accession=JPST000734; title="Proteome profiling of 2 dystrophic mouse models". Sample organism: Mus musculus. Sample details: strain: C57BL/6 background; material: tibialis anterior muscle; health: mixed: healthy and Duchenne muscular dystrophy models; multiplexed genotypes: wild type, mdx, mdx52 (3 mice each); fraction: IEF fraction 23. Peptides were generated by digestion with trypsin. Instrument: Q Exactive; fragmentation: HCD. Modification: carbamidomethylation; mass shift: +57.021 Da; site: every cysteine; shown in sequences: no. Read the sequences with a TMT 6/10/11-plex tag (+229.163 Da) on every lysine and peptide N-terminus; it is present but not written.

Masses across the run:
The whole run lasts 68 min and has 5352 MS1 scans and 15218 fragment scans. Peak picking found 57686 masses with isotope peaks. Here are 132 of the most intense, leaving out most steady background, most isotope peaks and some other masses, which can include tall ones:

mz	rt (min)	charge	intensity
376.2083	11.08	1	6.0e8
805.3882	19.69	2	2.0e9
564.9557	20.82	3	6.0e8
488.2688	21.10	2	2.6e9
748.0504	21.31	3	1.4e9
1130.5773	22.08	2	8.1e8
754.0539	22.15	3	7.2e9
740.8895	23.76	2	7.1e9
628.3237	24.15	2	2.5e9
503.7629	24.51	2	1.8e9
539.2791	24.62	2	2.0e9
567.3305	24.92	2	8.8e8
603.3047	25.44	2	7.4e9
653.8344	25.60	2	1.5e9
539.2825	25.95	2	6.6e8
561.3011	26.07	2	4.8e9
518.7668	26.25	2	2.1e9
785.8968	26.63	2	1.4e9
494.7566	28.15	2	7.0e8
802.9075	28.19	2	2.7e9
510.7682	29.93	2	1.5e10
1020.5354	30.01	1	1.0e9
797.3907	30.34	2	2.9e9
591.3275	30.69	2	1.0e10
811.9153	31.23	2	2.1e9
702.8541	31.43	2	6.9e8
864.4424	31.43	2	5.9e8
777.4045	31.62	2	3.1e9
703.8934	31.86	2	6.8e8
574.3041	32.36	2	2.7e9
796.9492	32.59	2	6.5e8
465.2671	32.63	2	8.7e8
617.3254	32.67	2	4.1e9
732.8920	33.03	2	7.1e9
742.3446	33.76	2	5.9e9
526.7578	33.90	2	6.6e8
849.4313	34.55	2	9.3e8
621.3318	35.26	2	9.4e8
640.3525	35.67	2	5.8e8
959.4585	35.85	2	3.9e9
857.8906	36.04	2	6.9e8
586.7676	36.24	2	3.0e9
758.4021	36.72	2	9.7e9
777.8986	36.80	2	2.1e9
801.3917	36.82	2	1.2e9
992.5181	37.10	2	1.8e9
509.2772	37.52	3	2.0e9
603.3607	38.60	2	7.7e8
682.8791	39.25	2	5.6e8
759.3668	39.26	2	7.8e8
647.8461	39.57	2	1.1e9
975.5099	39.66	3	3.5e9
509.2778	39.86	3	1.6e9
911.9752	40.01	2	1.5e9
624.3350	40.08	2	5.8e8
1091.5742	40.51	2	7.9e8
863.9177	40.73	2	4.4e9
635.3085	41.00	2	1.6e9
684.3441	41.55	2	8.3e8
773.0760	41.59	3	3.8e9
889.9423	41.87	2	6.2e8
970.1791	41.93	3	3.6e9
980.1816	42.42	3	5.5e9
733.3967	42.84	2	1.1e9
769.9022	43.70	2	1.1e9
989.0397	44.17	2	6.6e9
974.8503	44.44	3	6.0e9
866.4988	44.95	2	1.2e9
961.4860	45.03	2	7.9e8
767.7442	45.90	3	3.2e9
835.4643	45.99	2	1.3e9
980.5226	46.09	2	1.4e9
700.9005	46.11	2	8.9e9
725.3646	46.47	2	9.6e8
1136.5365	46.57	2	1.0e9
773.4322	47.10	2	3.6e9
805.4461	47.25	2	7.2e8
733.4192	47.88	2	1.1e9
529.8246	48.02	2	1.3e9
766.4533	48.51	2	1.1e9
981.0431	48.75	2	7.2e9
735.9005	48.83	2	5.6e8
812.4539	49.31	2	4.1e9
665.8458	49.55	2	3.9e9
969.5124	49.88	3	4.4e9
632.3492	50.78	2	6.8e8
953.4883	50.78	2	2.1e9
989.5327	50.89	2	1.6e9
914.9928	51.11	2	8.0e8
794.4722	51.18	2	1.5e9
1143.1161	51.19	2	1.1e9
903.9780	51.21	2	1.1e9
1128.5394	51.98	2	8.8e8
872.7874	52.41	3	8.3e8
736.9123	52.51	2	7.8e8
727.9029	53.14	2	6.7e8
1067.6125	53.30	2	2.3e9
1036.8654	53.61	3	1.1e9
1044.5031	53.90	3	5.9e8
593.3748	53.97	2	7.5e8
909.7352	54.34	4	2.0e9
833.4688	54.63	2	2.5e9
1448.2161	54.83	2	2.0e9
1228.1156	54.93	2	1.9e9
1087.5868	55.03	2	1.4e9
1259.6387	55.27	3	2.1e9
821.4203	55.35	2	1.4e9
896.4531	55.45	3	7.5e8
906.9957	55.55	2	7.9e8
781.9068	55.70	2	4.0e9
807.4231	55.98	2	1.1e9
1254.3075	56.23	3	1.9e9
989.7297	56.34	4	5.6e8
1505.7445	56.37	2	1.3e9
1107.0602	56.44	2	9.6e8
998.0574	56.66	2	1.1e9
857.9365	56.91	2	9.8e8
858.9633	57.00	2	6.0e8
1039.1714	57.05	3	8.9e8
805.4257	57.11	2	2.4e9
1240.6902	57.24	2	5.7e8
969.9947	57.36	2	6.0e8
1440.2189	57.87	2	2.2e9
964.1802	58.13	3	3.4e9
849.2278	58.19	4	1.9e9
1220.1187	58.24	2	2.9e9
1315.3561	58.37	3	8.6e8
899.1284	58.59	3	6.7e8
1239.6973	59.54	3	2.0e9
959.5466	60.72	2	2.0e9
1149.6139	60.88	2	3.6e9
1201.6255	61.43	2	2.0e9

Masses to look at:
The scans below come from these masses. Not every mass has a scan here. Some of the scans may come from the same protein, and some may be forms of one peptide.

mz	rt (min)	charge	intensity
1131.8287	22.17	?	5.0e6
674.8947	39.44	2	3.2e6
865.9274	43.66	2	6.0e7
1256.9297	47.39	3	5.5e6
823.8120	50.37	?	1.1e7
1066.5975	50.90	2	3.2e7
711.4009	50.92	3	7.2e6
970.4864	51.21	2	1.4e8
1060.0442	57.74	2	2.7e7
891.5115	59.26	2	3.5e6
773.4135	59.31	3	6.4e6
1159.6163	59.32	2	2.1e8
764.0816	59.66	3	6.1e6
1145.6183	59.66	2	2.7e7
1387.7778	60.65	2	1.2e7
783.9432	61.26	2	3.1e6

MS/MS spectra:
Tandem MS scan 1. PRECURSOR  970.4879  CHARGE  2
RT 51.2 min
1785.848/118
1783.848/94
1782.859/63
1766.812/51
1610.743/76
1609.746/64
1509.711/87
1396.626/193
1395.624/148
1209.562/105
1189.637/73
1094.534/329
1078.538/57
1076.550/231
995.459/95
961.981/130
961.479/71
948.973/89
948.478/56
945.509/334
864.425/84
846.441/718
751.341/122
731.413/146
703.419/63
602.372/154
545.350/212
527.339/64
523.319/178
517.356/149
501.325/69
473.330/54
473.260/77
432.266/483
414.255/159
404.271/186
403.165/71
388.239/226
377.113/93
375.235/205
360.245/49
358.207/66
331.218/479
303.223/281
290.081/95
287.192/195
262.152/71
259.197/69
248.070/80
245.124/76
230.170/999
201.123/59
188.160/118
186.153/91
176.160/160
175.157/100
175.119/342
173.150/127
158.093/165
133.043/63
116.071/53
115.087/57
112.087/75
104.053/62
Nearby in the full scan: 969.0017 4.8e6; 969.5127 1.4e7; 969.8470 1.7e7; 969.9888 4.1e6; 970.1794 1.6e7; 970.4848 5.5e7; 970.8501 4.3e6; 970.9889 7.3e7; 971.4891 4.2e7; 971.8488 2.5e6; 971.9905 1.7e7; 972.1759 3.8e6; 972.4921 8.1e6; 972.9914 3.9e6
Possible sequences:
#1 TTLGEDVMLSCELSR	secure
Protein: Obscurin (Obscn, A2AAJ9)
Peak assignments: 230.170: intact tag, 846.441: b6, 432.266: b2, 331.218: b1, 175.119: y1, 945.509: b7, 1094.534: y9, 303.223: a1, 1076.550: b8, 545.350: b3, 375.235: y3, 1396.626: y12 isotope, 404.271: a2, 158.093: y1-NH3, 414.255: b2-H2O, 602.372: b4, 517.356: a3, 1395.624: y12, 731.413: b5, 961.981: precursor-NH3^2+, 751.341: y6, 1209.562: y10, 290.081: int CE, 995.459: y8, 377.113: int SCE, 864.425: y7, 248.070: int SC, 1610.743: y14 isotope, 245.124: y2-NH3, 112.087: imm R-NH3, 1189.637: b9, 961.479: precursor-H2O^2+, 403.165: int CEL, 262.152: y2, 358.207: y3-NH3, 1609.746: y14, 527.339: b3-H2O, 133.043: imm C(cam), 703.419: a5, 104.053: imm M, 201.123: int LS

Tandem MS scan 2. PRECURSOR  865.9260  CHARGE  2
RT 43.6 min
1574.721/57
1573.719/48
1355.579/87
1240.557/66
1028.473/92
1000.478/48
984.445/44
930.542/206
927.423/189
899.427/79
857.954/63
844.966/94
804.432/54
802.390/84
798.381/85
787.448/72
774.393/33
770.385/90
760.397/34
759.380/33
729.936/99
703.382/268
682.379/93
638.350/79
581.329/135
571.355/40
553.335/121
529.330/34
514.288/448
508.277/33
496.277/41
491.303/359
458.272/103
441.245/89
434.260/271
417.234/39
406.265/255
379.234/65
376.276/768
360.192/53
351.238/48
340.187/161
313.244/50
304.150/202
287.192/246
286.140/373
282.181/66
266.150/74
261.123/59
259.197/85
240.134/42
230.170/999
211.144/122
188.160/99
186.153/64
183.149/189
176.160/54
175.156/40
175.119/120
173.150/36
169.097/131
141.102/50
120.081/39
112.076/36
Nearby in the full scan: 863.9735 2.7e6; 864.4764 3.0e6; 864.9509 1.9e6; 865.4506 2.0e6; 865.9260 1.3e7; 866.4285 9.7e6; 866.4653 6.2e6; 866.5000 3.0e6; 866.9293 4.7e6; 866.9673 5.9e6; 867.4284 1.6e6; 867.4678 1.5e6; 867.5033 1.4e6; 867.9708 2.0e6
Possible sequences:
#1 GFFGCETPDDK	secure
Protein: Obscurin (Obscn, A2AAJ9)
Peak assignments: 230.170: intact tag, 376.276: y1, 491.303: y2, 434.260: b2, 703.382: y4, 406.265: a2, 287.192: b1, 927.423: b6, 581.329: b3, 553.335: a3, 1028.473: b7, 770.385: a5, 1355.579: b10, 259.197: a1, 798.381: b5, 638.350: b4, 899.427: a6, 1240.557: b9, 804.432: y5, 1000.478: a7, 120.081: imm F

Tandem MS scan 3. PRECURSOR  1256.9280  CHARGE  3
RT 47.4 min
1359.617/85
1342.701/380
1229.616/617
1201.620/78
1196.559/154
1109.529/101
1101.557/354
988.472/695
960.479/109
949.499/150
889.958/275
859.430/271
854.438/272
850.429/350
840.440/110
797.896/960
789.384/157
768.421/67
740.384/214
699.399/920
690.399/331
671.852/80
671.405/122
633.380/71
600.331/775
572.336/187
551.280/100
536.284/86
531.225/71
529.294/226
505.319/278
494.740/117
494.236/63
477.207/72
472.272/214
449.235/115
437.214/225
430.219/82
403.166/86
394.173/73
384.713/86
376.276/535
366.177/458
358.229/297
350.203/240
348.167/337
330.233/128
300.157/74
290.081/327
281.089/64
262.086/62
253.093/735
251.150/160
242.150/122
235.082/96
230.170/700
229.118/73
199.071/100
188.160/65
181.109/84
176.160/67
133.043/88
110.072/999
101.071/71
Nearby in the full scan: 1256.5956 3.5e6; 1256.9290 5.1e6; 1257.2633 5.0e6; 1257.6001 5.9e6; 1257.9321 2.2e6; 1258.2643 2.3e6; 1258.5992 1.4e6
Possible sequences:
#1 QNGAVCELQIHDLAVEDTGEYSCVCGQEK at M+1	secure
Protein: Obscurin (Obscn, A2AAJ9)
Peak assignments: 110.072: imm H, 797.896: b12^2+, 699.399: b5, 600.331: b4, 253.093: int HD, 230.170: intact tag, 988.472: b7, 1229.616: b9, 376.276: y1, 366.177: int IHD, 1342.701: b10, 1101.557: b8, 850.429: y5, 690.399: y4, 290.081: int CE, 358.229: b1, 505.319: y2, 889.958: b14^2+, 854.438: b13^2+, 859.430: b6, 529.294: b3, 437.214: int HDLA, 472.272: b2, 740.384: b11^2+, 572.336: a4, 251.150: int IH, 789.384: b12-NH3^2+, 1196.559: y8, 949.499: y6, 330.233: a1, 242.150: int LQ, 671.405: a5, 960.479: a7, 1109.529: y7, 133.043: imm C(cam), 403.166: int CEL, 1359.617: y9, 1201.620: a9, 300.157: int DLA, 229.118: int DL, 633.380: y3, 531.225: int CELQ, 101.071: imm Q, 494.236: int QIHD, 262.086: int CE-CO

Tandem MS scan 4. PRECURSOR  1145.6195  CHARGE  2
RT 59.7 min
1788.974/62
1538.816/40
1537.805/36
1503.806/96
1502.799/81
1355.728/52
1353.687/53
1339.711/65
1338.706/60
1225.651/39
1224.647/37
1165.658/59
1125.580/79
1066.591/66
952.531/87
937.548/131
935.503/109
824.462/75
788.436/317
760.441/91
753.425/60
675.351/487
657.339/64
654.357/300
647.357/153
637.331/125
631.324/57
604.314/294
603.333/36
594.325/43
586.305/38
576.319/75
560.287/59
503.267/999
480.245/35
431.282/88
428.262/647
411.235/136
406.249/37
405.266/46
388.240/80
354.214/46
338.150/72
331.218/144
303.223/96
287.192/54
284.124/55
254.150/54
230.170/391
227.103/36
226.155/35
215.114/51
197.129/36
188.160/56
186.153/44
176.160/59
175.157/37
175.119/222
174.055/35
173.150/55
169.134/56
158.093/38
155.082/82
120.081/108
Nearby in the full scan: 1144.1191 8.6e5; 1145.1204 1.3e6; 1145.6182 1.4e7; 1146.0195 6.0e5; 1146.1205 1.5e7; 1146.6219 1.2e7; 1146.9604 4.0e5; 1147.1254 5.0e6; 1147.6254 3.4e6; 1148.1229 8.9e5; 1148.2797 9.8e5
Possible sequences:
#1 TGDTAIFW[Trp->Kynurenin]VELAVPEGPVR	probable
Protein: Obscurin (Obscn, A2AAJ9)
Peak assignments: 503.267: b3, 428.262: y4, 675.351: b5, 230.170: intact tag, 788.436: b6, 654.357: y6, 604.314: b4, 175.119: y1, 647.357: a5, 331.218: b1, 411.235: y4-NH3, 937.548: y9, 637.331: y6-NH3, 935.503: b7, 120.081: imm F, 1503.806: y13 isotope, 303.223: a1, 760.441: a6, 155.082: int GP, 1502.799: y13, 388.240: b2, 1125.580: b8, 576.319: a4, 824.462: y8, 338.150: int FW[Trp->Kynurenin], 1066.591: y10, 1339.711: y12-NH3 isotope, 657.339: b5-H2O, 1338.706: y12-NH3, 753.425: y7, 1165.658: y11, 169.134: int VP-CO, 284.124: int PEG, 254.150: int GPV, 1353.687: b10, 1355.728: y12, 354.214: y3-NH3, 1538.816: b12 isotope, 1225.651: b9 isotope, 586.305: b4-H2O, 158.093: y1-NH3, 1224.647: b9, 227.103: int PE, 197.129: int VP, 1537.805: b12, 480.245: int PEGPV

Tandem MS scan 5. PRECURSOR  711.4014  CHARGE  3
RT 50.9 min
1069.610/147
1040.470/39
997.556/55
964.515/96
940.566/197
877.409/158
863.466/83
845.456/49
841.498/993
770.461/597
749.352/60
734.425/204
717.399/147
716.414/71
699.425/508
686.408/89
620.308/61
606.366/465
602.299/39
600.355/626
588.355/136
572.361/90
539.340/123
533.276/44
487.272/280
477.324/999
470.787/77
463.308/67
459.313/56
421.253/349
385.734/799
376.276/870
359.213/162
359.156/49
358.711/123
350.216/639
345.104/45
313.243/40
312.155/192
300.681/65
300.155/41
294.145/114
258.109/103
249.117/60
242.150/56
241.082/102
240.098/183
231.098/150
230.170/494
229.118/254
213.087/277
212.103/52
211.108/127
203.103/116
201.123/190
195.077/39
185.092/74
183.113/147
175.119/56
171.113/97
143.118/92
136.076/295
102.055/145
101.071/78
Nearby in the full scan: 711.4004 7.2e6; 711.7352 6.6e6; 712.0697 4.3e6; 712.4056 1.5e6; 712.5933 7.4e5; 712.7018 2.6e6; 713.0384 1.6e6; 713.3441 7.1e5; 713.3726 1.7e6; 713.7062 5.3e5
Possible sequences:
#1 EQIVAAVEVTEQETK	secure
Protein: a variant or close relative of Obscurin (Obscn, A2AAJ9)
Peak assignments: 477.324: y2, 841.498: b6, 376.276: y1, 600.355: b3, 770.461: b5, 699.425: b4, 230.170: intact tag, 606.366: y3, 487.272: b2, 213.087: int TE-H2O, 229.118: int VE, 734.425: y4, 940.566: b7, 201.123: int VT, 240.098: int EQ-H2O, 359.213: b1, 231.098: int TE, 1069.610: b8, 183.113: int VT-H2O, 102.055: imm E, 588.355: y3-H2O, 211.108: int VE-H2O, 358.711: y4-H2O^2+, 203.103: int TE-CO, 258.109: int EQ, 171.113: int VA, 964.515: y6, 143.118: int VA-CO, 572.361: a3, 863.466: y5, 101.071: imm Q, 716.414: y4-H2O, 459.313: y2-H2O, 242.150: int QI, 359.156: int TEQ, 845.456: y5-H2O, 300.155: int AVE

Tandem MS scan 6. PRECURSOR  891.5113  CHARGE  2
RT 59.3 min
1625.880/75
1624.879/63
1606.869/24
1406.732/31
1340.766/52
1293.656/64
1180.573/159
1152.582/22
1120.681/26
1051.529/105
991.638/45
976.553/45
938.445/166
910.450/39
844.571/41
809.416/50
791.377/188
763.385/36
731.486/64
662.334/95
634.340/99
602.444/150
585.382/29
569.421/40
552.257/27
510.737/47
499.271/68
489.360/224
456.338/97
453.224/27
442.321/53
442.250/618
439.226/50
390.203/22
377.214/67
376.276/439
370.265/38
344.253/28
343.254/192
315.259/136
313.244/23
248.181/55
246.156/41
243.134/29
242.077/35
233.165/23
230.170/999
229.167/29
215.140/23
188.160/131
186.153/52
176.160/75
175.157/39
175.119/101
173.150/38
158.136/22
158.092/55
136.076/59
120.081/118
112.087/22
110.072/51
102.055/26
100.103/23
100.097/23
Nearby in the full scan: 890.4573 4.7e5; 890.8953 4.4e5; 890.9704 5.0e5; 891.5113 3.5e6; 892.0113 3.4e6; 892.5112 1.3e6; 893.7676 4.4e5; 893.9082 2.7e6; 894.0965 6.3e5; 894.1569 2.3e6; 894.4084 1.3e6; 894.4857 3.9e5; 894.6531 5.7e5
Possible sequences:
#1 PDGYEFLEILK	secure
Protein: Calsequestrin-2 (Casq2, O09161)
Peak assignments: 230.170: intact tag, 442.250: b2, 376.276: y1, 489.360: y2, 791.377: b5, 938.445: b6, 1180.573: b8, 602.444: y3, 120.081: imm F, 1051.529: b7, 634.340: a4, 662.334: b4, 499.271: b3, 731.486: y4, 1293.656: b9, 136.076: imm Y, 1340.766: y9, 991.638: y6, 844.571: y5, 910.450: a6, 763.385: a5, 1406.732: b10, 243.134: int LE, 1120.681: y7, 102.055: imm E, 215.140: int LE-CO, 390.203: int EFL, 1152.582: a8

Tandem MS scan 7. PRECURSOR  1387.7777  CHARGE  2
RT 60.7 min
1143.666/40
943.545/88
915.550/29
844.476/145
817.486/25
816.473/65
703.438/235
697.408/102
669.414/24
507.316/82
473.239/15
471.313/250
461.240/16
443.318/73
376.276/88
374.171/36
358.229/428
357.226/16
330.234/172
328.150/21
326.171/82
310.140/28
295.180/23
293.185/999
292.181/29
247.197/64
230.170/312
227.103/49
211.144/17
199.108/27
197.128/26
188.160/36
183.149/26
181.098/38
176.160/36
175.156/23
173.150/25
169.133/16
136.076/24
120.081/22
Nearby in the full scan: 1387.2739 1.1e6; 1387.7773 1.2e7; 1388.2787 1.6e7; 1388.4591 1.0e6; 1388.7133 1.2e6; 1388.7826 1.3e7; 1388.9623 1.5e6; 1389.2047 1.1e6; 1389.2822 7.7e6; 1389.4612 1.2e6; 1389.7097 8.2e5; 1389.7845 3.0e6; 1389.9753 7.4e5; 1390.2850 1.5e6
Possible sequences:
#1 QLPEFVPLDYSIPTEIPVMK	probable
Protein: Large ribosomal subunit protein mL65 (Mrps30, Q9D0G0)
Peak assignments: 358.229: b1, 230.170: intact tag, 471.313: b2, 703.438: y4, 330.234: a1, 844.476: b5, 697.408: b4, 376.276: y1, 943.545: b6, 326.171: int PLD, 507.316: y2, 443.318: a2, 227.103: int PE, 1143.666: y8, 181.098: int PT-H2O, 374.171: int PEF, 915.550: a6, 310.140: int PTE-H2O, 199.108: int PT, 197.128: int VP, 183.149: int LP-CO, 136.076: imm Y, 669.414: a4, 120.081: imm F, 328.150: int PTE, 211.144: int LP, 461.240: int YSIP, 169.133: int VP-CO, 473.239: int PEFV

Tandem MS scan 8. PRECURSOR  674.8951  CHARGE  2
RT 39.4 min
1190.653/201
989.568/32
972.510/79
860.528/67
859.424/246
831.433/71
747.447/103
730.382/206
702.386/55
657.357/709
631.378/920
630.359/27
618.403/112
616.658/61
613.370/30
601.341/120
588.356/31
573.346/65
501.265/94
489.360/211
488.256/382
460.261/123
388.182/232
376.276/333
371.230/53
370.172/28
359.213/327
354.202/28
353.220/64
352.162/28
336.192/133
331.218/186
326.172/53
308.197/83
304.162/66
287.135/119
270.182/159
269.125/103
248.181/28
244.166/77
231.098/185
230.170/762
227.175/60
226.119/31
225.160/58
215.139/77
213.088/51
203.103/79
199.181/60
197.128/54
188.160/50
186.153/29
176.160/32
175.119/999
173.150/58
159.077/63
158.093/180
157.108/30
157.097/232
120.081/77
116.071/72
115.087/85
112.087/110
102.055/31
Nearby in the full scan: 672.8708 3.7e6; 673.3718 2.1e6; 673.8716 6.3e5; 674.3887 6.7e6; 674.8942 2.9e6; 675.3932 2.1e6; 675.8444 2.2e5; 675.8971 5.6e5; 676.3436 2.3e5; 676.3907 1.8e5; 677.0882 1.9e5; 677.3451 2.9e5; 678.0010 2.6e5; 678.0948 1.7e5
Possible sequences:
#1 EEIEELK at M+1	outside chance
#2 EELEEIK at M+1	outside chance
#3 EELEELK at M+1	outside chance
Protein: General vesicular transport factor p115 (Uso1, Q9Z1Z0) (or a close relative)
Peak assignments (first sequence): 230.170: intact tag, 488.256: b2, 376.276: y1, 359.213: b1, 859.424: b5, 489.360: y2, 730.382: b4, 331.218: a1, 460.261: a2, 601.341: b3, 618.403: y3, 747.447: y4, 972.510: b6, 831.433: a5, 860.528: y5, 573.346: a3, 702.386: a4, 989.568: y6, 102.055: imm E

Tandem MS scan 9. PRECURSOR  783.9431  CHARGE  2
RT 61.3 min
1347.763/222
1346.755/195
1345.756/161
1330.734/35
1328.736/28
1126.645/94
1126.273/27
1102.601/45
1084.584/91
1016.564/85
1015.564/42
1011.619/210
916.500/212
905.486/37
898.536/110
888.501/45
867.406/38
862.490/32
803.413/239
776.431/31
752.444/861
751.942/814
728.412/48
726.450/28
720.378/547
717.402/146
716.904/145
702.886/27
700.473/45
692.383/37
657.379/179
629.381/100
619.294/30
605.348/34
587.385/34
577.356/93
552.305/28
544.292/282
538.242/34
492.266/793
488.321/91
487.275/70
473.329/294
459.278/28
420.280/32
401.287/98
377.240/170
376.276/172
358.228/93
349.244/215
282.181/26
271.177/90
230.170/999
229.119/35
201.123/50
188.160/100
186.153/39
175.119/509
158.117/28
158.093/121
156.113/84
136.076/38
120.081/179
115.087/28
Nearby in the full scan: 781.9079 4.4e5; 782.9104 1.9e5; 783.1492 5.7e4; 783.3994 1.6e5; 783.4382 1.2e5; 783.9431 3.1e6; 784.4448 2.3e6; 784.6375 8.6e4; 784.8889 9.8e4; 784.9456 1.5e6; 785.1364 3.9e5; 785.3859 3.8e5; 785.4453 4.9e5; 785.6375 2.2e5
Possible sequences:
#1 FDIDM[Oxidation]LVSLLR	secure
Protein: Mitochondrial assembly of ribosomal large subunit protein 1 (Malsu1, Q9CWV0)
Peak assignments: 230.170: intact tag, 752.444: precursor-CH4SO^2+ isotope, 751.942: precursor-CH4SO^2+, 492.266: b2, 720.378: b4, 175.119: y1, 803.413: b5-CH4SO, 349.244: a1, 916.500: b6-CH4SO, 1011.619: y9-CH4SO, 120.081: imm F, 377.240: b1, 158.093: y1-NH3, 898.536: y8-CH4SO, 401.287: y3, 1126.645: y10-CH4SO, 577.356: a3, 488.321: y4, 271.177: y2-NH3, 700.473: y6, 1102.601: b8-CH4SO, 1015.564: b7-CH4SO, 867.406: b5, 692.383: a4, 587.385: y5, 605.348: b3

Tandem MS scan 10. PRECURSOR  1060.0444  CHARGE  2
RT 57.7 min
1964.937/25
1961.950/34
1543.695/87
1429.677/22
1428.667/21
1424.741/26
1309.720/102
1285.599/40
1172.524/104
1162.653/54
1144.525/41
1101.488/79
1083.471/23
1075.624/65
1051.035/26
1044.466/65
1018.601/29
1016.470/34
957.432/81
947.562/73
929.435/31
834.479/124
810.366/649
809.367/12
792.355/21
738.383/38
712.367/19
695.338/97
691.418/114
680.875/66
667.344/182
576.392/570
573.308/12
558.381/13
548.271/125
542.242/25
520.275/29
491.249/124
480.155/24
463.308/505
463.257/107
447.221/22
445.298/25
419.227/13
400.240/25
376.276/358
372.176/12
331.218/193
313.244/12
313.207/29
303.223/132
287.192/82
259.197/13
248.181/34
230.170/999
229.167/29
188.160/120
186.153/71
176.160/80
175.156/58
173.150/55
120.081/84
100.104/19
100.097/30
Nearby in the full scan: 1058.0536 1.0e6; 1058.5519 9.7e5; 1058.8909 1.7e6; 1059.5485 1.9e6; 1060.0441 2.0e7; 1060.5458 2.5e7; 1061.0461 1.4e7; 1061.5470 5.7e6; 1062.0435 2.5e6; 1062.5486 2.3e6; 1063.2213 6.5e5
Possible sequences:
#1 TCGFDFSGALE[Methyl]DISK	probable
Protein: Aspartate aminotransferase, mitochondrial (Got2, P05202)
Peak assignments: 230.170: intact tag, 810.366: b5, 576.392: y3, 463.308: y2, 376.276: y1, 331.218: b1, 667.344: a4, 303.223: a1, 548.271: b3, 834.479: y5, 491.249: b2, 691.418: y4, 463.257: a2, 1172.524: b9, 1309.720: y10, 695.338: b4, 1543.695: b12, 120.081: imm F, 957.432: b6, 1101.488: b8, 947.562: y6, 1075.624: y8, 1044.466: b7, 1162.653: y9, 1144.525: a9, 1285.599: b10, 1016.470: a7, 929.435: a6, 520.275: a3, 1018.601: y7, 1051.035: precursor-H2O^2+, 1424.741: y11, 445.298: y2-H2O, 480.155: int CGFD, 1083.471: b8-H2O, 1429.677: b11 isotope, 792.355: b5-H2O, 1428.667: b11, 558.381: y3-H2O, 372.176: int LE[Methyl]D

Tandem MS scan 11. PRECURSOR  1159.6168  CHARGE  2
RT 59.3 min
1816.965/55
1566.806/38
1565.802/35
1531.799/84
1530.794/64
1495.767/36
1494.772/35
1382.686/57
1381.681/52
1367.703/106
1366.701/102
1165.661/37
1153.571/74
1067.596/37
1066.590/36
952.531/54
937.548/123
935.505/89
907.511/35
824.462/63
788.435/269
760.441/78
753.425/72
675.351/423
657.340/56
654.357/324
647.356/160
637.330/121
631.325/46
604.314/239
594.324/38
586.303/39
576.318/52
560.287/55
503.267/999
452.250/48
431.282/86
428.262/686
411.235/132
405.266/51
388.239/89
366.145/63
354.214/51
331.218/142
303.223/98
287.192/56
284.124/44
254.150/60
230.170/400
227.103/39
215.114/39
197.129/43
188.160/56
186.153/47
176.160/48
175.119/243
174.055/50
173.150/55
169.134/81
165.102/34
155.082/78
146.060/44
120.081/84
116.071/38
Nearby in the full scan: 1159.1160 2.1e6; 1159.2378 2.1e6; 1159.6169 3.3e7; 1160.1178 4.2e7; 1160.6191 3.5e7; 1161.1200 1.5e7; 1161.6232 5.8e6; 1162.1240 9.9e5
Relative to scan 4, this peptide measures about 27.99 Da heavier. The peaks in common include scan 4's y1, y4, y6, y7, y8, y9, y10 and y11. Shifted by that mass: that scan's b8 to 1153.571, b10 to 1381.681, b12 to 1565.802, y13 to 1530.794.
Possible sequences:
#1 TGDTAIFW[Dioxidation]VELAVPEGPVR	probable
Protein: Obscurin (Obscn, A2AAJ9)
Peak assignments: 503.267: b3, 428.262: y4, 675.351: b5, 230.170: intact tag, 654.357: y6, 788.435: b6, 175.119: y1, 604.314: b4, 647.356: a5, 331.218: b1, 411.235: y4-NH3, 937.548: y9, 637.330: y6-NH3, 1367.703: y12-NH3 isotope, 1366.701: y12-NH3, 303.223: a1, 388.239: b2, 935.505: b7, 1531.799: y13 isotope, 120.081: imm F, 169.134: int VP-CO, 760.441: a6, 155.082: int GP, 1153.571: b8, 753.425: y7, 1530.794: y13, 824.462: y8, 366.145: int FW[Dioxidation], 254.150: int GPV, 1382.686: b10 isotope, 657.340: b5-H2O, 576.318: a4, 1381.681: b10, 354.214: y3-NH3, 284.124: int PEG, 197.129: int VP, 227.103: int PE, 586.303: b4-H2O, 1566.806: b12 isotope, 1165.661: y11, 1067.596: y10 isotope, 1495.767: b11 isotope, 1066.590: y10, 1565.802: b12, 907.511: a7, 1494.772: b11

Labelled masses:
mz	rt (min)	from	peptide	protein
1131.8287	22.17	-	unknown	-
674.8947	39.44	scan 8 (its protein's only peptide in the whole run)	EEIEELK at M+1 (I or L uncertain)	Uso1 (or a close relative) (rests on one peptide)
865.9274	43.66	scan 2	GFFGCETPDDK	Obscn
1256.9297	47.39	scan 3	QNGAVCELQIHDLAVEDTGEYSCVCGQEK at M+1	Obscn
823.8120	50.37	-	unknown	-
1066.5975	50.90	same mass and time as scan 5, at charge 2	EQIVAAVEVTEQETK	a variant or close relative of Obscn
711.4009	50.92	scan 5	EQIVAAVEVTEQETK	a variant or close relative of Obscn
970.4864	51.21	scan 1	TTLGEDVMLSCELSR	Obscn
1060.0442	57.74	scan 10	TCGFDFSGALE[Methyl]DISK	Got2
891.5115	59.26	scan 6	PDGYEFLEILK	Casq2
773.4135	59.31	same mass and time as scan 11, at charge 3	TGDTAIFW[Dioxidation]VELAVPEGPVR	Obscn
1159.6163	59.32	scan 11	TGDTAIFW[Dioxidation]VELAVPEGPVR	Obscn
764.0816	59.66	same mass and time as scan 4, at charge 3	TGDTAIFW[Trp->Kynurenin]VELAVPEGPVR	Obscn
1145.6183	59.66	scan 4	TGDTAIFW[Trp->Kynurenin]VELAVPEGPVR	Obscn
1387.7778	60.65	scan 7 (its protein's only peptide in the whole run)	QLPEFVPLDYSIPTEIPVMK	Mrps30 (rests on one peptide)
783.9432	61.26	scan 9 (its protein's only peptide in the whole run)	FDIDM[Oxidation]LVSLLR	Malsu1 (rests on one peptide)

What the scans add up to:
- Scans 1, 2, 3, 4, 5 and 11: 5 peptides of Obscurin (Obscn, A2AAJ9) or of its close relatives.